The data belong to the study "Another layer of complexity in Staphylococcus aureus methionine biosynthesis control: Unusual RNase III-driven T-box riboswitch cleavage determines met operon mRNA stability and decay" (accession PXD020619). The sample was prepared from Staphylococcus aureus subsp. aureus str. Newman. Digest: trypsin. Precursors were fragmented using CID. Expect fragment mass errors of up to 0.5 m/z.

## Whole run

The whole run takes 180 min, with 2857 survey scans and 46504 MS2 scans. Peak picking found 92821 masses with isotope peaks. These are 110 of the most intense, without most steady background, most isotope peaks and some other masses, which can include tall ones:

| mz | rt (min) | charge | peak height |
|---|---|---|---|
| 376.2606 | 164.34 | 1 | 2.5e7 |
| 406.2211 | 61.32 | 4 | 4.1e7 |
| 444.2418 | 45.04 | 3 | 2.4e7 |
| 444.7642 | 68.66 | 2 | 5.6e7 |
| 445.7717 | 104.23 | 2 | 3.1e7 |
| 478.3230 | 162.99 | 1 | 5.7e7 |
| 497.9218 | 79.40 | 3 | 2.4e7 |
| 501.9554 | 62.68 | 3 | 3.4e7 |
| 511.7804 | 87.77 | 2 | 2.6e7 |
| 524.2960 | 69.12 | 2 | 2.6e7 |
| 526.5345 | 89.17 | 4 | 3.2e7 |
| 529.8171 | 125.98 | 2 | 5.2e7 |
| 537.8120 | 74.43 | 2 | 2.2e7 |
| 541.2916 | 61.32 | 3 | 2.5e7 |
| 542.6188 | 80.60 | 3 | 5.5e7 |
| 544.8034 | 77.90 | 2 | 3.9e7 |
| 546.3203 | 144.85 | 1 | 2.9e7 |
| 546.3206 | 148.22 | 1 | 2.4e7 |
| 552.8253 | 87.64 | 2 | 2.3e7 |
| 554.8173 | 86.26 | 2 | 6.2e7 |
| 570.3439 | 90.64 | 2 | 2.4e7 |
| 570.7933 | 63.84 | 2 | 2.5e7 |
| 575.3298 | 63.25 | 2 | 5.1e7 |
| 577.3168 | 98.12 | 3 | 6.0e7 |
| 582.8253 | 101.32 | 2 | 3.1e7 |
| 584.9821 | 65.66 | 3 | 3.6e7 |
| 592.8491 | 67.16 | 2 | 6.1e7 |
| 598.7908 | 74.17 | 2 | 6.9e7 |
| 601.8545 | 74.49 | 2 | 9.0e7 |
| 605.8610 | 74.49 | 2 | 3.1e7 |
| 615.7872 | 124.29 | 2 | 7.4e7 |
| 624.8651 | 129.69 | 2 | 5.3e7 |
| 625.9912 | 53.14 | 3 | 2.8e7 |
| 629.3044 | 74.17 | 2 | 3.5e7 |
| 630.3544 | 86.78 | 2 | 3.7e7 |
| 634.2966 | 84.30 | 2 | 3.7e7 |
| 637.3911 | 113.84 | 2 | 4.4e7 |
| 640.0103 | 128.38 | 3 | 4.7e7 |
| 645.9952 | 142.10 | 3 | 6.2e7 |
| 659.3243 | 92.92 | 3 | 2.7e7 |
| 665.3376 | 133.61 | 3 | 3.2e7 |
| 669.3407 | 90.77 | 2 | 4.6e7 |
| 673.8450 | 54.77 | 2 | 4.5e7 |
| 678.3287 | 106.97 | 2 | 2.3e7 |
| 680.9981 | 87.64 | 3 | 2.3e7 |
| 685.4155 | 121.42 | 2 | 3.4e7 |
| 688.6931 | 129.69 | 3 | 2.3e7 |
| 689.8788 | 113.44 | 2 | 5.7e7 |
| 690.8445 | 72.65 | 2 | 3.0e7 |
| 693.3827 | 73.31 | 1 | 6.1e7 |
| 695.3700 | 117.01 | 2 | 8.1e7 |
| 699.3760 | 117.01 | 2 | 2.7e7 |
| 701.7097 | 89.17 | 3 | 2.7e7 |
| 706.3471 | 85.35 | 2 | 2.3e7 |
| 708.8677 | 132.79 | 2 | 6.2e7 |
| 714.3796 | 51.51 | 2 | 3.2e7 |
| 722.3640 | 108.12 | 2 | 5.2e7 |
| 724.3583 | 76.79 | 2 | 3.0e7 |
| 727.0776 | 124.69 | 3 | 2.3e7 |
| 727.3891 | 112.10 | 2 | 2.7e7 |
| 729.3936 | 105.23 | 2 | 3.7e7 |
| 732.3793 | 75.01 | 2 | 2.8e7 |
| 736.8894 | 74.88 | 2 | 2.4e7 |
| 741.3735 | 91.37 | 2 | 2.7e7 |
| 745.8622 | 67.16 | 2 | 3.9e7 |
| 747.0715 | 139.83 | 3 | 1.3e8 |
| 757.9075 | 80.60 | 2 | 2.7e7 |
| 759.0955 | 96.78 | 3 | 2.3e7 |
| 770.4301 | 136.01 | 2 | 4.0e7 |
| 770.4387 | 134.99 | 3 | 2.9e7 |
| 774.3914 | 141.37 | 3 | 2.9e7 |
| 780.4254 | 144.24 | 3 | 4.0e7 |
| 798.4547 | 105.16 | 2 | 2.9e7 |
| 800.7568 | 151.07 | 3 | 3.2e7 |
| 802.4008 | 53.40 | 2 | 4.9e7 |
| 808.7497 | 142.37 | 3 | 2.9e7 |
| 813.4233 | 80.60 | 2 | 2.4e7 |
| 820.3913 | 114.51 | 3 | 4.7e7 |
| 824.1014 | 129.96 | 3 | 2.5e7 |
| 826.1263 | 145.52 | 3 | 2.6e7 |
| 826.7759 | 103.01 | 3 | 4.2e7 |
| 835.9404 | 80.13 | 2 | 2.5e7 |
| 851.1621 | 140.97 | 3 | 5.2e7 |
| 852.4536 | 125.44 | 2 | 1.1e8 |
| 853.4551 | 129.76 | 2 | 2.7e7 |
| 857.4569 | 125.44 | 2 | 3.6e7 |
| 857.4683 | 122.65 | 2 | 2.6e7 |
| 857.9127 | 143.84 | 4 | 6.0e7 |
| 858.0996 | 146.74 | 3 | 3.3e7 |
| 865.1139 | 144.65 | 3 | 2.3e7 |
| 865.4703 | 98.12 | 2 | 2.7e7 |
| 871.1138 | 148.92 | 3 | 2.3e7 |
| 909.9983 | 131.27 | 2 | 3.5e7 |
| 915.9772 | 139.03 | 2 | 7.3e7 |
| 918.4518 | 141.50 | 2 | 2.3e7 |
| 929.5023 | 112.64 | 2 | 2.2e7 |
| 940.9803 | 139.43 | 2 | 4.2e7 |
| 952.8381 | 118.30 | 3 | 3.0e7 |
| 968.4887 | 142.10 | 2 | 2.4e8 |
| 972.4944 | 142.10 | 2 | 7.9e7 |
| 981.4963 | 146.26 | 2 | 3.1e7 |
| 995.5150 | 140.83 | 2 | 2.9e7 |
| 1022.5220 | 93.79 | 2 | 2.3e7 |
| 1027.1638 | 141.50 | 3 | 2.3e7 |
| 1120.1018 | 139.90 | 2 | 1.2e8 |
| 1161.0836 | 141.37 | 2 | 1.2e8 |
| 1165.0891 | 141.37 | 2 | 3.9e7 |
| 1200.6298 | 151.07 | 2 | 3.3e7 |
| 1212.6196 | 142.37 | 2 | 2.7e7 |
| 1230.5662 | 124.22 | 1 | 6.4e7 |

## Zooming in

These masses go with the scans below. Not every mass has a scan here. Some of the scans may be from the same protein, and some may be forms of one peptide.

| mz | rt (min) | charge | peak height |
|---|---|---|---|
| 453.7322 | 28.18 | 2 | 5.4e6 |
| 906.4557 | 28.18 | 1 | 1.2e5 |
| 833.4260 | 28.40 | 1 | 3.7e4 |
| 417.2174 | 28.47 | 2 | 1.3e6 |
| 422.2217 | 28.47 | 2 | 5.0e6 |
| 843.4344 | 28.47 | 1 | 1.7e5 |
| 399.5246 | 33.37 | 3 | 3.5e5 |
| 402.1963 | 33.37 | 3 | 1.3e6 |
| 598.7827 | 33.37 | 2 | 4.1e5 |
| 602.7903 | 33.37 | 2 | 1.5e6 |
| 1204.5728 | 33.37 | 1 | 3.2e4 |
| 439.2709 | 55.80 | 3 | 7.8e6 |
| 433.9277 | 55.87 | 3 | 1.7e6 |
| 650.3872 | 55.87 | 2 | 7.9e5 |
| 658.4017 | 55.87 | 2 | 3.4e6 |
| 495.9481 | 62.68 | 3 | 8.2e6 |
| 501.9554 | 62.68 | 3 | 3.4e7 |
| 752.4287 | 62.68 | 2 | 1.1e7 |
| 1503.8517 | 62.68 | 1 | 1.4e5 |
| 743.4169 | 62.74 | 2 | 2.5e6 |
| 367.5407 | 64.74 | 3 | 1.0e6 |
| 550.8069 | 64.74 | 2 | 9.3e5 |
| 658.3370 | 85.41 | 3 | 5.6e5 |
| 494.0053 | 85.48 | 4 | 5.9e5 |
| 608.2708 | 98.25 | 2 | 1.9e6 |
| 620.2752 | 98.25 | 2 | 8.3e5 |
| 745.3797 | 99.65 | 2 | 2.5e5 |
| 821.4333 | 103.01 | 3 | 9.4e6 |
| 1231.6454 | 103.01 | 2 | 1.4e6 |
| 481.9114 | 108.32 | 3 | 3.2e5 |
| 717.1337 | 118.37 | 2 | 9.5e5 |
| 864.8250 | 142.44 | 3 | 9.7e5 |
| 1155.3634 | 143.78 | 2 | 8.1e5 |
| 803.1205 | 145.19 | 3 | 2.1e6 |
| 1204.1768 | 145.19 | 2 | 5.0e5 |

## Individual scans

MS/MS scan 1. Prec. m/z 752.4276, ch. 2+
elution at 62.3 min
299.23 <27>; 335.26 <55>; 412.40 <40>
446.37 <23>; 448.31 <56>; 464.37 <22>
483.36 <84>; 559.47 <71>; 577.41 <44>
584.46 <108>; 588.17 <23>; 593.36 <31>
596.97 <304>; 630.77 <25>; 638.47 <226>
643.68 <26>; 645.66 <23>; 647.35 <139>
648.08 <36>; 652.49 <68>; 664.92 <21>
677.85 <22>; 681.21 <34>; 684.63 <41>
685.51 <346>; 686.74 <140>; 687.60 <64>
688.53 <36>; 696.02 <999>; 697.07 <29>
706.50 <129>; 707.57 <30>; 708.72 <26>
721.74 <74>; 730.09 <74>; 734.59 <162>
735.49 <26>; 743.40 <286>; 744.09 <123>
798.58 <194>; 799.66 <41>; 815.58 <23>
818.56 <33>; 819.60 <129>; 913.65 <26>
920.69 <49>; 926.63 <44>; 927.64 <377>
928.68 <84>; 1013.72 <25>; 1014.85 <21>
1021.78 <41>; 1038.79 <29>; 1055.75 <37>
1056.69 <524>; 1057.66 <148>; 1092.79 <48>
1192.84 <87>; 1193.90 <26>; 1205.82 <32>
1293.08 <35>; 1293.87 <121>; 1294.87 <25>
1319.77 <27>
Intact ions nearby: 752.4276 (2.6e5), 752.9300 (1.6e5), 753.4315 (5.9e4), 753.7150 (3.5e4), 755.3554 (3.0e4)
Best hit: IPTK(+8)EEITTAINR(+10)
Conf.: confident, 99%
Protein: 5-methyltetrahydropteroyltriglutamate--homocysteine methyltransferase (metE, A6QE38)
Ion assignments:
mz,ion
696.02,y12++
1056.69,y9+
927.64,y8+
685.51,y6+
596.97,y10++
743.40,parent-H2O++
638.47,y11-H2O++
798.58,y7+
1057.66,y9+ 13C
647.35,y11++
706.50,b6+
819.60,b7+
1293.87,y11+
584.46,y5+
1192.84,y10+
928.68,y8+ 13C
483.36,y4+
559.47,b5-H2O+
448.31,b4+
920.69,b8+
1092.79,b10+
577.41,b5+
799.66,y7+ 13C
1021.78,b9+
412.40,y3+
1205.82,b11+
707.57,b6+ 13C
1319.77,b12+
299.23,y2+
1193.90,y10+ 13C
1294.87,y11+ 13C
464.37,y8++

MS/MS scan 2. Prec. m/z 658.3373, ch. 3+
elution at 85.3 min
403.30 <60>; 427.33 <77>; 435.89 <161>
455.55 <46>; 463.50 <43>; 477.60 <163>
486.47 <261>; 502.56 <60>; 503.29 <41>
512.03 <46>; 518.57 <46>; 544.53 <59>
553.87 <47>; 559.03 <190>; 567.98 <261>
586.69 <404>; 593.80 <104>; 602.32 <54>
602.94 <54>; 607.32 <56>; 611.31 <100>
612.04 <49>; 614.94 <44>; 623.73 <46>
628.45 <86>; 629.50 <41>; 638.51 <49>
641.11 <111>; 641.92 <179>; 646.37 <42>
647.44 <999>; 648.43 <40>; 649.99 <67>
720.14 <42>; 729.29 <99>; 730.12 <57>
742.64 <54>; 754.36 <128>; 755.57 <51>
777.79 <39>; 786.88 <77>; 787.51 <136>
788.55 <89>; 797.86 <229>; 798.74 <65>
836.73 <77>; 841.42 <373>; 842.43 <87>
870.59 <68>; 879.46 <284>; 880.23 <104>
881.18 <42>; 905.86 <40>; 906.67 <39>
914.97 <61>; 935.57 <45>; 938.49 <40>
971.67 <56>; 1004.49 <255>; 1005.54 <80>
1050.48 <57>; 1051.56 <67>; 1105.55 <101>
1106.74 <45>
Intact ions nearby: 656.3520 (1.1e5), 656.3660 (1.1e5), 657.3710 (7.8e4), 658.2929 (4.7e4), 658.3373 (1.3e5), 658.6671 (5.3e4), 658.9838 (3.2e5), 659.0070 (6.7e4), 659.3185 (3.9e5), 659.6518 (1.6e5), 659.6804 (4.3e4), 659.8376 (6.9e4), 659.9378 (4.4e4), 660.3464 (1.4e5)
Best hit: SEYHEQYLK(+8)DAVLSFK(+8)
Conf.: confident, 99%
Protein: 5-methyltetrahydropteroyltriglutamate--homocysteine methyltransferase (metE, A6QE38)
Ion assignments:
mz,ion
586.69,y14+++
879.46,y14++
486.47,y12+++
797.86,y13++
787.51,y7+
593.80,b9++
729.29,y12++
788.55,y7+ 13C
1050.48,b8+
646.37,b5+

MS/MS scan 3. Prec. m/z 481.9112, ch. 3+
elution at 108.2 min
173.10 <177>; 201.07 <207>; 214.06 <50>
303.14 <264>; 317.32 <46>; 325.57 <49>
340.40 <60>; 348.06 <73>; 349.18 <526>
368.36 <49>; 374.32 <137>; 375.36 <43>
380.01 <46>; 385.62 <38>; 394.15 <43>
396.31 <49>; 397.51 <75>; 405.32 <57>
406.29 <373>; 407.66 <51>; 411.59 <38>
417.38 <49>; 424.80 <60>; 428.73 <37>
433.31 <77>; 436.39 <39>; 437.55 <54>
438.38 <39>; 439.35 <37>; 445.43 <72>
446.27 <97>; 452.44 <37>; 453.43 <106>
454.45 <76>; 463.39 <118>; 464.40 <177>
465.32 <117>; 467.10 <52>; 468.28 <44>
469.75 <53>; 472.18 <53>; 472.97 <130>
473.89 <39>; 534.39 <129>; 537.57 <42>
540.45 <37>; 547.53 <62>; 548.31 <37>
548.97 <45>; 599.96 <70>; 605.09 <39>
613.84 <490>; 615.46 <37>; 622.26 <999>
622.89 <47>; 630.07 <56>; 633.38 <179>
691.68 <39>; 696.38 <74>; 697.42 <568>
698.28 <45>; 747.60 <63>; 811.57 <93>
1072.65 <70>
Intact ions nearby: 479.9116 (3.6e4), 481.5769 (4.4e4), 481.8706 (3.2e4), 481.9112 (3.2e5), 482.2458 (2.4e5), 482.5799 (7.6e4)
Best hit: SLFWVNPDC(cam)GLK(+8)
Conf.: confident, 99%
Protein: 5-methyltetrahydropteroyltriglutamate--homocysteine methyltransferase (metE, A6QE38)
Ion assignments:
mz,ion
622.26,y10++
697.42,y6+
349.18,y6++
406.29,y7++
201.07,b2+
633.38,b5+
173.10,a2+
374.32,b6++
534.39,b4+
811.57,y7+
747.60,b6+
548.97,y9++
698.28,y6+ 13C
615.46,b5-H2O+

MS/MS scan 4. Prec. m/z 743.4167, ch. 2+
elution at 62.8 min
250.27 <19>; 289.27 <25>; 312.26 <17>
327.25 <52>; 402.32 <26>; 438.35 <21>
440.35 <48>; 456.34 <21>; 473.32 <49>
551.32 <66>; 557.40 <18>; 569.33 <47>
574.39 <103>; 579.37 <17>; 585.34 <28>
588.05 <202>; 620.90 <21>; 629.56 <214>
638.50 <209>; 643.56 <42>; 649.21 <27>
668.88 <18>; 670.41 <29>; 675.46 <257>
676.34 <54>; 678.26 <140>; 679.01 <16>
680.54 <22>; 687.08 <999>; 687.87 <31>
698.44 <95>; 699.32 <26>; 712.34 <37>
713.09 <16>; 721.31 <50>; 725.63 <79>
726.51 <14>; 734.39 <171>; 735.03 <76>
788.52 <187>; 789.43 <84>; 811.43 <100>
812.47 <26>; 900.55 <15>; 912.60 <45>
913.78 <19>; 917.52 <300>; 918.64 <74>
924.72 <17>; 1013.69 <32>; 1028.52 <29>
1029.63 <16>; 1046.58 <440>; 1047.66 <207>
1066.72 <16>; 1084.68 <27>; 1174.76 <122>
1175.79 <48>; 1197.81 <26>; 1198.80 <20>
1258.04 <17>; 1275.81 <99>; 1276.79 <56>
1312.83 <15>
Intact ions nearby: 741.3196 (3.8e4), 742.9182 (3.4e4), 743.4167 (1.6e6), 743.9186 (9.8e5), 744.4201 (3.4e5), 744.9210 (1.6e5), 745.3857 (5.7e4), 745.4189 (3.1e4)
Against scan 1, this peptide measures about 18.02 Da lighter. Shifted by that mass, divided by the ion's charge: that scan's y10+ to 1174.76, y10++ to 588.05, y11+ to 1275.81, y11++ to 638.50, y12++ to 687.08.
Best hit: IPTKEEITTAINR
Conf.: confident, 99%
Protein: 5-methyltetrahydropteroyltriglutamate--homocysteine methyltransferase (metE, A6QE38)
Ion assignments:
mz,ion
687.08,y12++
1046.58,y9+
917.52,y8+
675.46,y6+
629.56,y11-H2O++
638.50,y11++
1047.66,y9+ 13C
588.05,y10++
788.52,y7+
734.39,parent-H2O++
1174.76,y10+
574.39,y5+
811.43,b7+
1275.81,y11+
698.44,b6+
789.43,y7+ 13C
918.64,y8+ 13C
551.32,b5-H2O+
1276.79,y11+ 13C
676.34,y6+ 13C
473.32,y4+
1175.79,y10+ 13C
440.35,b4+
569.33,b5+
912.60,b8+
1013.69,b9+
1028.52,y9-H2O+
670.41,a6+
1084.68,b10+
402.32,y3+
699.32,b6+ 13C
812.47,b7+ 13C
1197.81,b11+
289.27,y2+
680.54,b6-H2O+
456.34,y4-NH3+
1198.80,b11+ 13C
913.78,b8+ 13C
312.26,b3+

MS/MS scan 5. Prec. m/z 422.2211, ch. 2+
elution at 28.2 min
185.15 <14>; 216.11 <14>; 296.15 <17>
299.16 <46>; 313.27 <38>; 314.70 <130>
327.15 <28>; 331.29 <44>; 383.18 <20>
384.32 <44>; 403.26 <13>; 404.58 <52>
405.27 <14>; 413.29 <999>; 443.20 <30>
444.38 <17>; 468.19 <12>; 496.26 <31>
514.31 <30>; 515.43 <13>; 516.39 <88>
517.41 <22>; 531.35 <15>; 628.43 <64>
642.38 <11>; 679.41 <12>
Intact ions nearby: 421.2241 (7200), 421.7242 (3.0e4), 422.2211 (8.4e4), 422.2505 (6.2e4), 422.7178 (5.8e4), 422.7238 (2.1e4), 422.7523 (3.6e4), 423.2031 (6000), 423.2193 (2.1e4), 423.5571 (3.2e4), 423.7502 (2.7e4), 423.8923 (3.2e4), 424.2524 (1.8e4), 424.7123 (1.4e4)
Best hit: QSPFAQR(+10)
Conf.: confident, 99%
Protein: 5-methyltetrahydropteroyltriglutamate--homocysteine methyltransferase (metE, A6QE38)
Ion assignments:
mz,ion
413.29,parent-H2O++
314.70,y5++
628.43,y5+
384.32,y3+
443.20,b4-NH3+

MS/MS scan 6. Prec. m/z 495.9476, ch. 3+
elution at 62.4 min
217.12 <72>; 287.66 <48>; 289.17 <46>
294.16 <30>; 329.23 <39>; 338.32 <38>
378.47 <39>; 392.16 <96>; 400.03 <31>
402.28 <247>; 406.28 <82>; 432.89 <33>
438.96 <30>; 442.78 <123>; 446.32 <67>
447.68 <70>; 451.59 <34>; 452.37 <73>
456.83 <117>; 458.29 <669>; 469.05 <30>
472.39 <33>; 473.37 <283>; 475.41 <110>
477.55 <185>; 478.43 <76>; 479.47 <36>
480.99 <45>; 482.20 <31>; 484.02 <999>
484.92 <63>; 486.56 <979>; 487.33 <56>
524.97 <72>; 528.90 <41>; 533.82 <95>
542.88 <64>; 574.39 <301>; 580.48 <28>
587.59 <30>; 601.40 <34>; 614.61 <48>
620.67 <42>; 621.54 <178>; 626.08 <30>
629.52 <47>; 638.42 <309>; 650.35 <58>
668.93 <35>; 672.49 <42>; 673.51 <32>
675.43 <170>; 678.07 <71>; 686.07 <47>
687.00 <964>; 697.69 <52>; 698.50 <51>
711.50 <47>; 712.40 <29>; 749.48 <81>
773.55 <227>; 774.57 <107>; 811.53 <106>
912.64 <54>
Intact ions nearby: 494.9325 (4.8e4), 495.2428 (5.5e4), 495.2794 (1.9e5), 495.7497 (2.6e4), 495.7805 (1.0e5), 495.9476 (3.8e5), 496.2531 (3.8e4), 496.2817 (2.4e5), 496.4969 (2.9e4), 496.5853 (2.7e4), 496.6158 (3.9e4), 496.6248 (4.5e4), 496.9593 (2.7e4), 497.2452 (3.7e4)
Same neutral mass as scan 4, in a different charge state and at about the same time. Recurring here: that scan's b8+, y2+, y3+, y4+, y5+, y6+, y11++ and y12++.
Best hit: IPTKEEITTAINR
Conf.: confident, 99%
Protein: 5-methyltetrahydropteroyltriglutamate--homocysteine methyltransferase (metE, A6QE38)
Ion assignments:
mz,ion
687.00,y12++
458.29,y12+++
638.42,y11++
574.39,y5+
473.37,y4+
402.28,y3+
675.43,y6+
456.83,b8++
811.53,b7+
533.82,b10-H2O++
406.28,b7++
542.88,b10++
912.64,b8+
289.17,y2+
338.32,y6++

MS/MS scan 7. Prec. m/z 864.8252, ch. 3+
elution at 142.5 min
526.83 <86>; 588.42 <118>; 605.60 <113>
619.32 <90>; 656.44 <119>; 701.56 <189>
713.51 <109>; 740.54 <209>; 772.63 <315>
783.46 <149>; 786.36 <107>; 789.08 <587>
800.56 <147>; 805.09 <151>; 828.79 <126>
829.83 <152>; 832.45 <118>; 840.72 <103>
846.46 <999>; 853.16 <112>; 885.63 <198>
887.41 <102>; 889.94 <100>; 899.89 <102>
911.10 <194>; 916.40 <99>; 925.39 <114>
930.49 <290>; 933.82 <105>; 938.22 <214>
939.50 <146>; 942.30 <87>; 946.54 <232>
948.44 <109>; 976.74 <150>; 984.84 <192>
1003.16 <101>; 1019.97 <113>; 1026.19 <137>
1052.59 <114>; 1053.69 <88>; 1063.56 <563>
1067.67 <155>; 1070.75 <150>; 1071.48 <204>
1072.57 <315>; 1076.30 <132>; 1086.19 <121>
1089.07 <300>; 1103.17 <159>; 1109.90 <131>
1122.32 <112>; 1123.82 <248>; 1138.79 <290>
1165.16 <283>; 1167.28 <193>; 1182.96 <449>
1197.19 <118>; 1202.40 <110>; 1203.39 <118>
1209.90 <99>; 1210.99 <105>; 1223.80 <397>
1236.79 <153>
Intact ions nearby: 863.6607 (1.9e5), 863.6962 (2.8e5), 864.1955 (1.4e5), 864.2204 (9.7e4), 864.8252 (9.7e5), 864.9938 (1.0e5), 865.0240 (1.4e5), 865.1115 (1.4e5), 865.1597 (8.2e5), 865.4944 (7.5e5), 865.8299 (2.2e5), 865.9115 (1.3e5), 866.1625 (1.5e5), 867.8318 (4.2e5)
Best hit: (cam)-KVVQDQIALAINEEVLALEAAGIK
Conf.: likely, 65%
Competing matches: K(cam)VVQDQIALAINEEVLALEAAGIK (unlikely, 5%)
Protein: 5-methyltetrahydropteroyltriglutamate--homocysteine methyltransferase (metE, A6QE38), if the peptide is right
Ion assignments, assuming the first:
mz,ion
1223.80,b23++
772.63,y8+
1138.79,b21++
1123.82,b10+
740.54,b13++
885.63,y9+
911.10,b16++
1167.28,b22++
984.84,y10+
701.56,y7+
1103.17,b20++
1067.67,b19++
1236.79,b11+
805.09,b14++
588.42,y6+
1003.16,b18++

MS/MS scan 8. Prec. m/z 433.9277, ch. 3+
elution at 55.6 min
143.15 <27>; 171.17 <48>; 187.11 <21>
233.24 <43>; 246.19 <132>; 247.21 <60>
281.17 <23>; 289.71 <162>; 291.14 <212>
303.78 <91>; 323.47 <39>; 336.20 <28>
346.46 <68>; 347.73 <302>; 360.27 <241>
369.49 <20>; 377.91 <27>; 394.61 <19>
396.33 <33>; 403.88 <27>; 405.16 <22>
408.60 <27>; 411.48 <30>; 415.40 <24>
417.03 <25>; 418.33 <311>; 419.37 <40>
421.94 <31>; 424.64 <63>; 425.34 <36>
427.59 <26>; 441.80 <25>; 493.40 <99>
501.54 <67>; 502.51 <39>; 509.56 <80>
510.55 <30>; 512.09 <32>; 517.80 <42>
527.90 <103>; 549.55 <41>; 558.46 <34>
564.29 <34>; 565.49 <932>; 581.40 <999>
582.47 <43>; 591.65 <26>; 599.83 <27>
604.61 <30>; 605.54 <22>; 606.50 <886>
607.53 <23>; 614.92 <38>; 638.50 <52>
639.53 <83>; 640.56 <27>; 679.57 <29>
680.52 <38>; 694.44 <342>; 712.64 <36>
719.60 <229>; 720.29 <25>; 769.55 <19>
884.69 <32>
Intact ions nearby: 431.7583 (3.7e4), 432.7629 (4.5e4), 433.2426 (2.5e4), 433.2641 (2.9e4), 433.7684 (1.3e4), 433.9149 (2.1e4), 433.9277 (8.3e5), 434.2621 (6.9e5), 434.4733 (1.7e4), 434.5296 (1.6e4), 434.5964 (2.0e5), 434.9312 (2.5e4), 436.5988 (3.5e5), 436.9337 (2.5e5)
Best hit: AVKPPIIYGDVK
Conf.: confident, 99%
Protein: 5-methyltetrahydropteroyltriglutamate--homocysteine methyltransferase (metE, A6QE38)
Ion assignments:
mz,ion
581.40,y5+
565.49,y10++
606.50,b6+
694.44,y6+
418.33,y4+
347.73,y6++
360.27,b7++
719.60,b7+
291.14,y5++
246.19,y2+
527.90,b10++
493.40,b5+
303.78,b6++
501.54,y9++
171.17,b2+
582.47,y5+ 13C
419.37,y4+ 13C
614.92,y11++
396.33,b4+
143.15,a2+
607.53,b6+ 13C

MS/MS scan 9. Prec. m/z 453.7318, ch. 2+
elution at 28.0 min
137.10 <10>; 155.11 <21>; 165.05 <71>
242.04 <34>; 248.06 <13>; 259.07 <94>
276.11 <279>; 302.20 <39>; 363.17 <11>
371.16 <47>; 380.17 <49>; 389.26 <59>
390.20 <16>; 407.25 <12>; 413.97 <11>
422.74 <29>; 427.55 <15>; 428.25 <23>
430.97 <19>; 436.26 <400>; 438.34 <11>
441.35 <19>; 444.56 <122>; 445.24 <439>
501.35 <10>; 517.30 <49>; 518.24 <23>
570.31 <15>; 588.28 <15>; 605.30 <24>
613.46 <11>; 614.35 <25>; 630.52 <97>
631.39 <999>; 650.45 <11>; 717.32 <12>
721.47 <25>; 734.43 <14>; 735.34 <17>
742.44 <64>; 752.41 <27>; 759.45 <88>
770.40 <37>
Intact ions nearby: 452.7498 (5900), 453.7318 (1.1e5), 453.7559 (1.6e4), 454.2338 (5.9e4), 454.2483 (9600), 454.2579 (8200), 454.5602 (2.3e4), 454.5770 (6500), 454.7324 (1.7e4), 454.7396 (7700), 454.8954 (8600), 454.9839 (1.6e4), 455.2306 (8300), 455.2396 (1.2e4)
Best hit: FQNQSFK(+8)
Conf.: confident, 99%
Protein: 5-methyltetrahydropteroyltriglutamate--homocysteine methyltransferase (metE, A6QE38)
Ion assignments:
mz,ion
631.39,y5+
276.11,b2+
444.56,parent-H2O++
259.07,b2-NH3+ or y4++
759.45,y6+
742.44,y6-NH3+
389.26,y3+
380.17,y6++
517.30,y4+
302.20,y2+
752.41,b6+
614.35,y5-NH3+
605.30,b5+
518.24,b4+
155.11,y1+

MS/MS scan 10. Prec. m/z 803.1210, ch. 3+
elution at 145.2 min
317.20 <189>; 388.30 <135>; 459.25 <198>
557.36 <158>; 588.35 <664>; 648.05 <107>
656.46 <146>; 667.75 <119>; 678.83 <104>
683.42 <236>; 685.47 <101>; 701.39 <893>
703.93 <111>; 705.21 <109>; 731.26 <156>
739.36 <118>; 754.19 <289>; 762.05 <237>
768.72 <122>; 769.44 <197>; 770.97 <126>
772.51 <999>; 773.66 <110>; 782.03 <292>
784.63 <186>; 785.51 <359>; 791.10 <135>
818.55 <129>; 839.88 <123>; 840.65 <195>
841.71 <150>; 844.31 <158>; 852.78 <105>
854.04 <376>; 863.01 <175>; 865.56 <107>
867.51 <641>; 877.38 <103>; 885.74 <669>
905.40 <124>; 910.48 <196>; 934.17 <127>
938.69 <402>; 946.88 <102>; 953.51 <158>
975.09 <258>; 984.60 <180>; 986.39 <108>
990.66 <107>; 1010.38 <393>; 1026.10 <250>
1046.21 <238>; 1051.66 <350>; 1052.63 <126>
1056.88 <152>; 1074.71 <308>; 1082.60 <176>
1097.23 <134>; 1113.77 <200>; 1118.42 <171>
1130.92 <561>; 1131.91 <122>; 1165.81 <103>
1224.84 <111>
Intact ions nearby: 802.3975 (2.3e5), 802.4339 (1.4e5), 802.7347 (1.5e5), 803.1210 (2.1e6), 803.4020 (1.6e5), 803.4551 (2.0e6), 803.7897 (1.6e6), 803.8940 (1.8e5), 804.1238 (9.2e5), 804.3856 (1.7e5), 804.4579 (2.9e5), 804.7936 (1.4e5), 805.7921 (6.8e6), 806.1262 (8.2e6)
Best hit: VVQDQIALAINEEVLALEAAGIK
Conf.: confident, 99%
Protein: 5-methyltetrahydropteroyltriglutamate--homocysteine methyltransferase (metE, A6QE38)
Ion assignments:
mz,ion
772.51,y8+
701.39,y7+
885.74,y9+
588.35,y6+
867.51,b8+
1130.92,b22++
938.69,b9+
1010.38,b19++
854.04,b16++
1051.66,b10+
1074.71,b21++
1046.21,b20++
762.05,b14++ or y15-H2O++
683.42,b6+
1113.77,y11+
459.25,y5+
317.20,y3+
984.60,y10+
863.01,y17++
557.36,y11++
388.30,y4+
818.55,b15++ or y16-H2O++
1052.63,b10+ 13C
770.97,y15++
773.66,y8+ 13C
648.05,b12++
678.83,y13++
1165.81,b11+

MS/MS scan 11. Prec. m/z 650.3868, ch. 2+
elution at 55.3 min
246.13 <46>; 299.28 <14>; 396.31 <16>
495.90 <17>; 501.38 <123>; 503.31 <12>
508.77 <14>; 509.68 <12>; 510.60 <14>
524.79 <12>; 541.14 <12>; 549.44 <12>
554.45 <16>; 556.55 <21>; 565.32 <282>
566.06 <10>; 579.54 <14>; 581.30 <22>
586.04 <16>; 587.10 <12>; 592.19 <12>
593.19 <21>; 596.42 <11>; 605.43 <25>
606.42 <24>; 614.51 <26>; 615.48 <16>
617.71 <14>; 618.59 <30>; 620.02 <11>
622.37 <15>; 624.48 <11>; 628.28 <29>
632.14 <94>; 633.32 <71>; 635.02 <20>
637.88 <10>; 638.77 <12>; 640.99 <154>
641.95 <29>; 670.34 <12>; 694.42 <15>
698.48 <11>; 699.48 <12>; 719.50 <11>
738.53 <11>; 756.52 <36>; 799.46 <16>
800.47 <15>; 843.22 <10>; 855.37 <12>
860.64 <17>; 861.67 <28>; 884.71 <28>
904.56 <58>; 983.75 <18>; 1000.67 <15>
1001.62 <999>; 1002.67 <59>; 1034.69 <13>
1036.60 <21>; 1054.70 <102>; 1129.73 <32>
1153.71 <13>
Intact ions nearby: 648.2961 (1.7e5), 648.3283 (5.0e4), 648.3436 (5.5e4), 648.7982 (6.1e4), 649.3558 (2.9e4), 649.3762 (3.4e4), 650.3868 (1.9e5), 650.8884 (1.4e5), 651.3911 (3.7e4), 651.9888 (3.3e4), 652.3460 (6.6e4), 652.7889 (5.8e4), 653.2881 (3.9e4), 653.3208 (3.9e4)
The same neutral mass as scan 8, at another charge and at about the same time. Recurring here: that scan's y2+, y5+, y9++ and y10++.
Best hit: AVKPPIIYGDVK
Conf.: confident, 99%
Protein: 5-methyltetrahydropteroyltriglutamate--homocysteine methyltransferase (metE, A6QE38)
Ion assignments:
mz,ion
1001.62,y9+
565.32,y10++
640.99,parent-H2O++
501.38,y9++
1054.70,b10+
1002.67,y9+ 13C
904.56,y8+
246.13,y2+
1129.73,y10+
581.30,y5+
1036.60,b10-H2O+
556.55,y10-H2O++

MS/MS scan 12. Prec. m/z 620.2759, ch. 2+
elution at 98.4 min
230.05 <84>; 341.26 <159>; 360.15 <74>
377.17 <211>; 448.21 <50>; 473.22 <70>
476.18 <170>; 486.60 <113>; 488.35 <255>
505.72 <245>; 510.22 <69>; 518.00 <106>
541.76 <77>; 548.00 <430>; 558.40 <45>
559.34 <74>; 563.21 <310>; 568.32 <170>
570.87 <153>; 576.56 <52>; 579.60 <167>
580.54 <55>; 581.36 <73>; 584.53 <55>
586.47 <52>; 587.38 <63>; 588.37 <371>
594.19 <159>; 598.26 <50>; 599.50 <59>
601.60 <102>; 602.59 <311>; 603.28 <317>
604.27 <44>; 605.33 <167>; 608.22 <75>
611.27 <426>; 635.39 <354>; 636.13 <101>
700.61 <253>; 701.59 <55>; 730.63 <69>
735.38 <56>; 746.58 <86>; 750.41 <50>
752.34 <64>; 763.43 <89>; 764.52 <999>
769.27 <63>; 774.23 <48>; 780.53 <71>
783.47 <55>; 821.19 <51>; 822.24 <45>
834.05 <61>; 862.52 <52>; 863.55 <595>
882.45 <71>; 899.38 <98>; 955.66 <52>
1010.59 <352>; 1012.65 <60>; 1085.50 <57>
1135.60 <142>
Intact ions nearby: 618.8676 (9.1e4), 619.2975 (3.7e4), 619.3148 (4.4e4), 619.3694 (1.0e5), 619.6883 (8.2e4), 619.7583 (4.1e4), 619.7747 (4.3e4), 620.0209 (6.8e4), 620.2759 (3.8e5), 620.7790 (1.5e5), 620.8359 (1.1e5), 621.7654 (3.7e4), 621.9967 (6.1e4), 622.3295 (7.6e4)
Best hit: NDM(ox)VEFFGEK(+8)
Conf.: confident, 99%
Protein: 5-methyltetrahydropteroyltriglutamate--homocysteine methyltransferase (metE, A6QE38)
Ion assignments:
mz,ion
764.52,y6+
863.55,y7+
611.27,parent-H2O++
635.39,y5+
1010.59,y8+
563.21,y9++
488.35,y4+
505.72,y8++
377.17,b3+
476.18,b4+
605.33,b5+
341.26,y3+
899.38,b7+
230.05,b2+
360.15,b3-NH3+
882.45,b7-NH3+
752.34,b6+
587.38,b5-H2O+
1085.50,b9+
735.38,b6-NH3+
448.21,a4+

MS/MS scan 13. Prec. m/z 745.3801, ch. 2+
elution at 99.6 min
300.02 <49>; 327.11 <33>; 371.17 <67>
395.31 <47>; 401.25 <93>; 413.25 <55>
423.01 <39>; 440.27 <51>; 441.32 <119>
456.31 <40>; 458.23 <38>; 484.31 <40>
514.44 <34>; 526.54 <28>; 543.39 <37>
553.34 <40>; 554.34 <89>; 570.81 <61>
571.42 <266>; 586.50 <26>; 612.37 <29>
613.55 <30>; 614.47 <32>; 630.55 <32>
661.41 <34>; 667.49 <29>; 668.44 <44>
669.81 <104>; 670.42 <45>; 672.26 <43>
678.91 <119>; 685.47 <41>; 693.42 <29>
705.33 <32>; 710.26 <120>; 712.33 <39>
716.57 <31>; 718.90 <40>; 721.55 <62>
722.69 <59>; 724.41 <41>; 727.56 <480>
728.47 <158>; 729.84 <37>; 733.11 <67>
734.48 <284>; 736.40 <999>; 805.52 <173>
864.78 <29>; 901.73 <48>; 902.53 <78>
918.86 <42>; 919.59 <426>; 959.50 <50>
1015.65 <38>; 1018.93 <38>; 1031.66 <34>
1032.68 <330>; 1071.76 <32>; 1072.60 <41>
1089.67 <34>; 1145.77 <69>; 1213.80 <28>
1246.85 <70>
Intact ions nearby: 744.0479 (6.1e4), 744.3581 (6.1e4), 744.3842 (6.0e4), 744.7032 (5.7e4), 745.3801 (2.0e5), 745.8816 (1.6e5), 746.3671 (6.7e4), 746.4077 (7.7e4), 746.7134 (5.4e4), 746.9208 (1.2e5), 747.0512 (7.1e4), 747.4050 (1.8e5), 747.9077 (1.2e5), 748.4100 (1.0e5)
Best hit: QITDINQTNISDK
Conf.: possible, 55%
Protein: Uncharacterized protein (NWMN_0709, A0A0H3KBI5), if the peptide is right
Ion assignments:
mz,ion
736.40,parent-H2O++
919.59,y8+
1032.68,y9+
571.42,b5+
805.52,y7+
441.32,b4-NH3+
554.34,b5-NH3+
902.53,y8-NH3+
440.27,b4-H2O+
668.44,b6-NH3+
685.47,b6+
553.34,b5-H2O+
458.23,b4+
1015.65,y9-NH3+
543.39,a5+
667.49,b6-H2O+

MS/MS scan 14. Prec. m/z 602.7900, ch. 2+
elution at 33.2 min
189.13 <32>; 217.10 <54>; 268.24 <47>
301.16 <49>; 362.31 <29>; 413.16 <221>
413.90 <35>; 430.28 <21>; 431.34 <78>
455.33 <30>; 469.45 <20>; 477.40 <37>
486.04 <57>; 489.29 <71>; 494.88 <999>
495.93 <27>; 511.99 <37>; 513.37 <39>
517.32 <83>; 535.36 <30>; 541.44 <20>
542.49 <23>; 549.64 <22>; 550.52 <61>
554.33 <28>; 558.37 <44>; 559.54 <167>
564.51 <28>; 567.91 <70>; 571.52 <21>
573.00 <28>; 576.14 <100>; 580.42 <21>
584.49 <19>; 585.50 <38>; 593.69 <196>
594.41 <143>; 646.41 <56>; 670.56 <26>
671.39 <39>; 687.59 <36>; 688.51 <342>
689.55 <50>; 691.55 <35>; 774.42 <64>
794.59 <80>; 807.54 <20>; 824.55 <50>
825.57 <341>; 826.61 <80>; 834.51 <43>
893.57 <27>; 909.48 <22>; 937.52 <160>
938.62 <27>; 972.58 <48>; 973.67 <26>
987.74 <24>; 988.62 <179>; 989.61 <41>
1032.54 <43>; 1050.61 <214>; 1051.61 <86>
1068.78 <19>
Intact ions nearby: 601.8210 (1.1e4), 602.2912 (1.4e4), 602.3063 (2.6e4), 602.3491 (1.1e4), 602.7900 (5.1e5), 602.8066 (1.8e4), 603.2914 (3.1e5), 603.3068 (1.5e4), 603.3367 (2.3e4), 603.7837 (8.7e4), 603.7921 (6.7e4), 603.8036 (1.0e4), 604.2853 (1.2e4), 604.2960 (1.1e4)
Relative to scan 2, this peptide measures about 768.42 Da lighter. Shared peaks include that scan's b5+ and b8+. Shifted by that mass, divided by the ion's charge: scan 2's y13++ to 413.16 (y6++ here), y14++ to 494.88 (y7++ here).
Best hit: SEYHEQYLK(+8)
Conf.: confident, 99%
Protein: 5-methyltetrahydropteroyltriglutamate--homocysteine methyltransferase (metE, A6QE38)
Ion assignments:
mz,ion
494.88,y7++
688.51,y5+
825.57,y6+
413.16,y6++
1050.61,b8+
593.69,parent-H2O++
988.62,y7+
559.54,y4+ or y8++
937.52,b7+
1051.61,b8+ 13C
517.32,b4+
826.61,y6+ 13C
431.34,y3+
489.29,a4+
774.42,b6+
646.41,b5+
689.55,y5+ 13C
268.24,y2+
1032.54,b8-H2O+
989.61,y7+ 13C
671.39,y5-NH3+
189.13,a2+
362.31,b3-H2O+
938.62,b7+ 13C
670.56,y5-H2O+
542.49,y4-NH3+
909.48,a7+
807.54,y6-H2O+
541.44,y4-H2O+

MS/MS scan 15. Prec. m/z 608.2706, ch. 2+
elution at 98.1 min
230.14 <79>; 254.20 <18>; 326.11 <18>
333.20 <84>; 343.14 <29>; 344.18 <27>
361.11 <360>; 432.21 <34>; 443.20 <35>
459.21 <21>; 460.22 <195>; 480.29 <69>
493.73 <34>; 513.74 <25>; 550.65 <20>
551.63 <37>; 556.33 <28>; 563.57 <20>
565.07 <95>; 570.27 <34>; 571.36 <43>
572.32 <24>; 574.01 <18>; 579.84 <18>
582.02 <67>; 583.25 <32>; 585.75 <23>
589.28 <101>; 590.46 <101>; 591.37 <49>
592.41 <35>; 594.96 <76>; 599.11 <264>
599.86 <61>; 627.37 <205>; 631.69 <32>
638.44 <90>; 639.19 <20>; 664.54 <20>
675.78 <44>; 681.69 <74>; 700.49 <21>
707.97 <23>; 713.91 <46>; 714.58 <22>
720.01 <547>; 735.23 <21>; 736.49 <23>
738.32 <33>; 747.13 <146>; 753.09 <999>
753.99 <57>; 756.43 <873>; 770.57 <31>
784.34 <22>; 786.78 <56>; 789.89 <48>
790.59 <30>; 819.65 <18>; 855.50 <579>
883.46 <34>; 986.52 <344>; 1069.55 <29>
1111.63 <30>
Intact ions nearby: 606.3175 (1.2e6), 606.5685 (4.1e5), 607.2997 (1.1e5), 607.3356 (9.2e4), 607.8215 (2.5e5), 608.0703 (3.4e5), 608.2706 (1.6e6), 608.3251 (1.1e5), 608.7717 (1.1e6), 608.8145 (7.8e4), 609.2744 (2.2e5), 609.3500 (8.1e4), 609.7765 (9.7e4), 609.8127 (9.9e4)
Best hit: NDMVEFFGEK
Conf.: confident, 99%
Protein: 5-methyltetrahydropteroyltriglutamate--homocysteine methyltransferase (metE, A6QE38)
Ion assignments:
mz,ion
756.43,y6+
855.50,y7+
361.11,b3+
986.52,y8+
599.11,parent-H2O++
627.37,y5+
460.22,b4+
589.28,b5+
333.20,y3+ or a3+
230.14,b2+
480.29,y4+
571.36,b5-H2O+
443.20,b4-NH3+
432.21,a4+
883.46,b7+
738.32,y6-H2O+
343.14,b3-H2O+
1069.55,b9+
736.49,b6+

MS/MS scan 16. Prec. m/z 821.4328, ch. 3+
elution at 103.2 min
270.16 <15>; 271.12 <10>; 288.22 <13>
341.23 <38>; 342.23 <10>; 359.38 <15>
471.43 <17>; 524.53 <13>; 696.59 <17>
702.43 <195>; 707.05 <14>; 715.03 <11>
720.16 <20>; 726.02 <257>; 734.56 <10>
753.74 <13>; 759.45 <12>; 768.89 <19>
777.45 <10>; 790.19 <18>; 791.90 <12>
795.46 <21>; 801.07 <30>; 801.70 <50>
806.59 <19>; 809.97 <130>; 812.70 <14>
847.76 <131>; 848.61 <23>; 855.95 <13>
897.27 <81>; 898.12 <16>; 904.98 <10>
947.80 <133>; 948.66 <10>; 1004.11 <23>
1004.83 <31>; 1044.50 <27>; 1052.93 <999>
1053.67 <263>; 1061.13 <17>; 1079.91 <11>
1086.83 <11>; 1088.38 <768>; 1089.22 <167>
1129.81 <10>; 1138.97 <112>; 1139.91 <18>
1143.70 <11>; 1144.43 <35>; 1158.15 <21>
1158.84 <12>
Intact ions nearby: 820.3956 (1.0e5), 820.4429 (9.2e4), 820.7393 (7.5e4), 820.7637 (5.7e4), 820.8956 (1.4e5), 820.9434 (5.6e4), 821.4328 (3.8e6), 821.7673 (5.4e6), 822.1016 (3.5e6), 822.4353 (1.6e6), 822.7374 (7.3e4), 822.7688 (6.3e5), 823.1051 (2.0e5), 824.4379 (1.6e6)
Best hit: WTAPLTVDETVYAQSLTDKPVK
Conf.: confident, 99%
Protein: 5-methyltetrahydropteroyltriglutamate--homocysteine methyltransferase (metE, A6QE38)
Ion assignments:
mz,ion
1052.93,y19++
1088.38,y20++
702.43,y19+++
947.80,y17++
847.76,y15++
1138.97,y21++
897.27,y16++
341.23,b3-H2O+
1004.11,y18++

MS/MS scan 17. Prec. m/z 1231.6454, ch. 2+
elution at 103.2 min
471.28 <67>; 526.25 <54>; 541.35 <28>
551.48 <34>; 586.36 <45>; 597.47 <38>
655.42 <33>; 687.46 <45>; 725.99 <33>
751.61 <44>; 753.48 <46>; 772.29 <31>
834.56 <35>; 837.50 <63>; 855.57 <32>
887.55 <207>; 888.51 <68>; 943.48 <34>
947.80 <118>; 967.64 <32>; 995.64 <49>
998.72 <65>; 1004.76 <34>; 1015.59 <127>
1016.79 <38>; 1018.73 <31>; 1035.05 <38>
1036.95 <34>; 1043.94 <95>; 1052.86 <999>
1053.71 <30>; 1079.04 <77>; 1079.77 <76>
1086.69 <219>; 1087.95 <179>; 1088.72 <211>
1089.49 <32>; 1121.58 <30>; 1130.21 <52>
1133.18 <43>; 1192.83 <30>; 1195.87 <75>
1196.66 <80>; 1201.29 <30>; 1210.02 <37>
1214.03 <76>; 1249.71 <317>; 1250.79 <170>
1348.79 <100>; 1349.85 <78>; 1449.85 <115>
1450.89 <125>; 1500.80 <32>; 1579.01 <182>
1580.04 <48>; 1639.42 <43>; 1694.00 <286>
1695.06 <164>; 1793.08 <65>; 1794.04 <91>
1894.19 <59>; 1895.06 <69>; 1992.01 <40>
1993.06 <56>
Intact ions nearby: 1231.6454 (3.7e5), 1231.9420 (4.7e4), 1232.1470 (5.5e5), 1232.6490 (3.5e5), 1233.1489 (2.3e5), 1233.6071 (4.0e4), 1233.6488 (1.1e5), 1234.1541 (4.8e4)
Same neutral mass as scan 16, in a different charge state and at about the same time. Recurring here: scan 16's y17++, y19++ and y20++.
Best hit: WTAPLTVDETVYAQSLTDKPVK
Conf.: confident, 99%
Protein: 5-methyltetrahydropteroyltriglutamate--homocysteine methyltransferase (metE, A6QE38)
Ion assignments:
mz,ion
1052.86,y19++
1249.71,y11+
1694.00,y15+
1086.69,y10+
887.55,y8+
1579.01,y14+
1087.95,y20++
1250.79,y11+ 13C
1695.06,y15+ 13C
1015.59,y9+
1450.89,y13+ 13C
947.80,y17++
1449.85,y13+
1348.79,y12+
1196.66,b11-NH3+
1349.85,y12+ 13C
888.51,y8+ 13C
471.28,y4+
1793.08,y16+
1993.06,b18+ 13C
1580.04,y14+ 13C
687.46,y6+
586.36,y5+
751.61,b7-H2O+
1992.01,b18+
1016.79,y9+ 13C
551.48,b5-H2O+
541.35,a5+

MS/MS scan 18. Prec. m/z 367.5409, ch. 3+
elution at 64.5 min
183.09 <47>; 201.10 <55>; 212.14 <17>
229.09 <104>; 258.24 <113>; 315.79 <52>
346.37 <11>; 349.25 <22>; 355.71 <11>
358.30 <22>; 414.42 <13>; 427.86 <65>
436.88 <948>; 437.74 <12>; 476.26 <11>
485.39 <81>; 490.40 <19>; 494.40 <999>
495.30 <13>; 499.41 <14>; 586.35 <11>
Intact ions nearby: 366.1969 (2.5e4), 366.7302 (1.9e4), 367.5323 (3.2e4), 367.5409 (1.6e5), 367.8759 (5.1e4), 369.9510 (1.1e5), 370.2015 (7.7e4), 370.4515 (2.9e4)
Best hit: LDELDALRR
Conf.: confident, 99%
Protein: 5-methyltetrahydropteroyltriglutamate--homocysteine methyltransferase (metE, A6QE38)
Ion assignments:
mz,ion
494.40,y8++
436.88,y7++
258.24,y4++
229.09,b2+
485.39,y8-H2O++
427.86,y7-H2O++
201.10,a2+
315.79,y5++
358.30,b3+
586.35,b5+

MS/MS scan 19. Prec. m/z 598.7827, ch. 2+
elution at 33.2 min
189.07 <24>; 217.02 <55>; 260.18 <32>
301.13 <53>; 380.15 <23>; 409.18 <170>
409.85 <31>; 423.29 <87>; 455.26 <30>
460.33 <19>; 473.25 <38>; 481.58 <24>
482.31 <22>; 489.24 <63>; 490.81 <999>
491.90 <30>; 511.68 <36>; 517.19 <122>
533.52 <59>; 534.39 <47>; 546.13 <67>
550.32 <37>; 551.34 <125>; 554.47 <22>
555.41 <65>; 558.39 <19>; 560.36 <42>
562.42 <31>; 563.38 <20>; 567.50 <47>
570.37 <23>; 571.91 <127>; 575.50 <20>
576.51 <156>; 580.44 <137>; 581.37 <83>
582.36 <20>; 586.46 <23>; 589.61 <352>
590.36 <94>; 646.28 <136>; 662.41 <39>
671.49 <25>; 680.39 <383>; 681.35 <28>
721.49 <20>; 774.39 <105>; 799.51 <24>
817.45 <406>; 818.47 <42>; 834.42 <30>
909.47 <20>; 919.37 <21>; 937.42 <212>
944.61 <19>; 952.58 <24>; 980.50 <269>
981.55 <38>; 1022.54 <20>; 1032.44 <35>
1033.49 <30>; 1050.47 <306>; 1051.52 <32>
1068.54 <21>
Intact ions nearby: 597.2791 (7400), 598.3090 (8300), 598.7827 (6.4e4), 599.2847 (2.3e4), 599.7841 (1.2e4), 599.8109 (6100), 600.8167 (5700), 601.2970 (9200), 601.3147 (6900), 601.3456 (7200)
Relative to scan 14, this peptide measures about 8.01 Da lighter. The peaks in common include that scan's b4+, b5+, b6+, b7+ and b8+. Moved by the same mass, divided by the ion's charge: scan 14's y2+ to 260.18, y3+ to 423.29, y5+ to 680.39, y6+ to 817.45, y6++ to 409.18.
Best hit: SEYHEQYLK
Conf.: confident, 99%
Protein: 5-methyltetrahydropteroyltriglutamate--homocysteine methyltransferase (metE, A6QE38)
Ion assignments:
mz,ion
490.81,y7++
817.45,y6+
680.39,y5+
589.61,parent-H2O++
1050.47,b8+
980.50,y7+
937.42,b7+
409.18,y6++
646.28,b5+
551.34,y4+
517.19,b4+
774.39,b6+
423.29,y3+
555.41,y8++
489.24,a4+
217.02,b2+
818.47,y6+ 13C
662.41,y5-H2O+
981.55,y7+ 13C
1032.44,b8-H2O+
1051.52,b8+ 13C
260.18,y2+
681.35,y5+ 13C
799.51,y6-H2O+
189.07,a2+
380.15,b3+
919.37,b7-H2O+

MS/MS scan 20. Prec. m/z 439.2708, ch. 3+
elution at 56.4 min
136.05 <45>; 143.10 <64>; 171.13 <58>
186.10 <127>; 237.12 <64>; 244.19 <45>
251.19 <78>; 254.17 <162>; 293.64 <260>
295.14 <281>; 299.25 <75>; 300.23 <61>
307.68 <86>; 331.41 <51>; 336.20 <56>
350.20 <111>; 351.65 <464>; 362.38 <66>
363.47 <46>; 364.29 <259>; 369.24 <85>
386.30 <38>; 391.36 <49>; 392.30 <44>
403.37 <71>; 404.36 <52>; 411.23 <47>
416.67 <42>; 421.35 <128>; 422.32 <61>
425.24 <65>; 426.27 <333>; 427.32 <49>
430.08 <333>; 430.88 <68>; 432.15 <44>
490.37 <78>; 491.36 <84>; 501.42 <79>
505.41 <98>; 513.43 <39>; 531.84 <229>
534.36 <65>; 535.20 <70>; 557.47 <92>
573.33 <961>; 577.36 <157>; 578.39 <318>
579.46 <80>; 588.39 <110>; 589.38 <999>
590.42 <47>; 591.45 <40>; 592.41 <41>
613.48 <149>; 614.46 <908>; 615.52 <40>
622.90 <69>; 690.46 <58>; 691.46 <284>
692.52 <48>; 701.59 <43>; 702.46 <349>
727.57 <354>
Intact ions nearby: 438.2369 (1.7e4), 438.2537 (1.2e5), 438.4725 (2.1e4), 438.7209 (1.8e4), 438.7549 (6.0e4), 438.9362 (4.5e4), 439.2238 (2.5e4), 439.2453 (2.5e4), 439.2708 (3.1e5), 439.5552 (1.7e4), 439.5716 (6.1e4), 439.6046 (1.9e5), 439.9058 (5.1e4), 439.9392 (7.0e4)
Against scan 8, the neutral mass is about 16.03 Da heavier. Recurring here: that scan's b2+. Shifted by that mass, divided by the ion's charge: that scan's y10++ to 573.33, y11++ to 622.90.
Best hit: AVK(+8)PPIIYGDVK(+8)
Conf.: confident, 99%
Protein: 5-methyltetrahydropteroyltriglutamate--homocysteine methyltransferase (metE, A6QE38)
Ion assignments:
mz,ion
589.38,y5+
573.33,y10++
614.46,b6+
351.65,y6++
727.57,b7+
702.46,y6+
426.27,y4+
295.14,y5++
364.29,b7++
531.84,b10++
254.17,y2+
505.41,y9++
307.68,b6++
369.24,y3+
501.42,b5+
622.90,y11++
171.13,b2+
427.32,y4+ 13C
590.42,y5+ 13C
136.05,immonium Y
615.52,b6+ 13C
386.30,b4-H2O+

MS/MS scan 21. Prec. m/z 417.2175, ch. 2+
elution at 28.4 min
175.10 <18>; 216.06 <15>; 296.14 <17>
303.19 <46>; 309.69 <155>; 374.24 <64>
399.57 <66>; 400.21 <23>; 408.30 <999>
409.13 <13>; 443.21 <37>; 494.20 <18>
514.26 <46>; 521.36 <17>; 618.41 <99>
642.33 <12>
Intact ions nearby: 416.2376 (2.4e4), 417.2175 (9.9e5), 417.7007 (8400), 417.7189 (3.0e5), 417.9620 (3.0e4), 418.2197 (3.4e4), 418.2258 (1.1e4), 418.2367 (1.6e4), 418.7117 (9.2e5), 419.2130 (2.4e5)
Relative to scan 5, the neutral mass is about 10.01 Da lighter. Moved by the same mass, divided by the ion's charge: scan 5's y3+ to 374.24, y5+ to 618.41, y5++ to 309.69.
Best hit: QSPFAQR
Conf.: confident, 99%
Protein: 5-methyltetrahydropteroyltriglutamate--homocysteine methyltransferase (metE, A6QE38)
Ion assignments:
mz,ion
408.30,parent-H2O++
309.69,y5++
618.41,y5+
374.24,y3+
514.26,b5-NH3+
303.19,y2+
443.21,b4-NH3+
175.10,y1+
296.14,b3-NH3+
642.33,b6-NH3+

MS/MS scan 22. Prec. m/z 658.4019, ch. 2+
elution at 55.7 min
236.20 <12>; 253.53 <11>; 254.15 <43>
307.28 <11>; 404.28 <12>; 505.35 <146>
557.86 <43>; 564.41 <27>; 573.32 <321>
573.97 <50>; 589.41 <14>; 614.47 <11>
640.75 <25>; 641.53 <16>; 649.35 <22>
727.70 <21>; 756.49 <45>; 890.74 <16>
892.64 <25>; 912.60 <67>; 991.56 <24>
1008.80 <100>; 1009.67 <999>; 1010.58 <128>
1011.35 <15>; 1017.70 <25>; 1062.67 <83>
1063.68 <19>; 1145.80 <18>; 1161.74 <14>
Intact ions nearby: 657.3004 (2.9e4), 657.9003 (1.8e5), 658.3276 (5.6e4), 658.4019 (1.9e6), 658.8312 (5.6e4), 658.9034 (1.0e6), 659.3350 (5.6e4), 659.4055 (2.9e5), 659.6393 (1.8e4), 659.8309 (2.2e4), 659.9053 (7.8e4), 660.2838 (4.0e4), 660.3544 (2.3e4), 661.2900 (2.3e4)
The same neutral mass as scan 20, in a different charge state. Shared peaks include that scan's b6+, b7+, y2+, y5+, y9++ and y10++.
Best hit: AVK(+8)PPIIYGDVK(+8)
Conf.: confident, 99%
Protein: 5-methyltetrahydropteroyltriglutamate--homocysteine methyltransferase (metE, A6QE38)
Ion assignments:
mz,ion
1009.67,y9+
573.32,y10++
505.35,y9++
1010.58,y9+ 13C
1062.67,b10+
912.60,y8+
254.15,y2+
564.41,y10-H2O++
991.56,y9-H2O+
649.35,parent-H2O++
727.70,b7+
1063.68,b10+ 13C
890.74,b8+
1161.74,b11+
589.41,y5+
307.28,b3+
614.47,b6+

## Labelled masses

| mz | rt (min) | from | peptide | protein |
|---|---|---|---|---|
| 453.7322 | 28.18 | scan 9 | FQNQSFK(+8) | metE |
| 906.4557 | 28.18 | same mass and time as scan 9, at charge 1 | FQNQSFK(+8) | metE |
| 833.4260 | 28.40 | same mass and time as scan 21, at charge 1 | QSPFAQR | metE |
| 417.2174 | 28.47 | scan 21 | QSPFAQR | metE |
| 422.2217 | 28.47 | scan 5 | QSPFAQR(+10) | metE |
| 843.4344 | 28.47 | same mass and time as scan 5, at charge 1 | QSPFAQR(+10) | metE |
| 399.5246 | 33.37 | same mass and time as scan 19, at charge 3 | SEYHEQYLK | metE |
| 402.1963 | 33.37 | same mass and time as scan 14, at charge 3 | SEYHEQYLK(+8) | metE |
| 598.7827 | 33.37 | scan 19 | SEYHEQYLK | metE |
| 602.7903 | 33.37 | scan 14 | SEYHEQYLK(+8) | metE |
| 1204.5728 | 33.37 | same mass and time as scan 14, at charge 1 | SEYHEQYLK(+8) | metE |
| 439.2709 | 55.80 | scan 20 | AVK(+8)PPIIYGDVK(+8) | metE |
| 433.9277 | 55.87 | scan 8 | AVKPPIIYGDVK | metE |
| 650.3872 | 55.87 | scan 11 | AVKPPIIYGDVK | metE |
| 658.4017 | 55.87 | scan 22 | AVK(+8)PPIIYGDVK(+8) | metE |
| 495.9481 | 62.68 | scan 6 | IPTKEEITTAINR | metE |
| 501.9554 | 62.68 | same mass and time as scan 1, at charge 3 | IPTK(+8)EEITTAINR(+10) | metE |
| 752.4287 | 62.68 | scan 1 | IPTK(+8)EEITTAINR(+10) | metE |
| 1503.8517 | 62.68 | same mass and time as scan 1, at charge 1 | IPTK(+8)EEITTAINR(+10) | metE |
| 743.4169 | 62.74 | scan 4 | IPTKEEITTAINR | metE |
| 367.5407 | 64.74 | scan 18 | LDELDALRR | metE |
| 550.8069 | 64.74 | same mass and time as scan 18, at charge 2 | LDELDALRR | metE |
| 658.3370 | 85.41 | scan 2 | SEYHEQYLK(+8)DAVLSFK(+8) | metE |
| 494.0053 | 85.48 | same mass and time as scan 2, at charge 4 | SEYHEQYLK(+8)DAVLSFK(+8) | metE |
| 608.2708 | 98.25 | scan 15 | NDMVEFFGEK | metE |
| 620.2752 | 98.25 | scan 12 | NDM(ox)VEFFGEK(+8) | metE |
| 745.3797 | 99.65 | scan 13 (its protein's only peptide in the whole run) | QITDINQTNISDK (uncertain) | Uncharacterized protein (A0A0H3KBI5), if the peptide is right (rests on one peptide) |
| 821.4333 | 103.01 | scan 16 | WTAPLTVDETVYAQSLTDKPVK | metE |
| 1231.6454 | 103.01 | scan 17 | WTAPLTVDETVYAQSLTDKPVK | metE |
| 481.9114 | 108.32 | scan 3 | SLFWVNPDC(cam)GLK(+8) | metE |
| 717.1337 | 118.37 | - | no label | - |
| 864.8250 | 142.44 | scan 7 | (cam)-KVVQDQIALAINEEVLALEAAGIK (uncertain) | metE, if the peptide is right |
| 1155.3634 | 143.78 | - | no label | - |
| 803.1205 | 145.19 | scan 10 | VVQDQIALAINEEVLALEAAGIK | metE |
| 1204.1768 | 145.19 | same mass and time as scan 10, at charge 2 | VVQDQIALAINEEVLALEAAGIK | metE |

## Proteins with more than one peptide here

- Scans 1, 2, 3, 4, 5, 6, 8, 9, 10, 11, 12, 14, 15, 16, 17, 18, 19, 20, 21 and 22: 11 peptides of 5-methyltetrahydropteroyltriglutamate--homocysteine methyltransferase (metE, A6QE38). These scans cover residues 348-356, 376-382, 396-402, 477-486, 505-538, 561-583, 600-615, 687-699 and 707-718 of its 742 residues. Scan 7 may belong here too.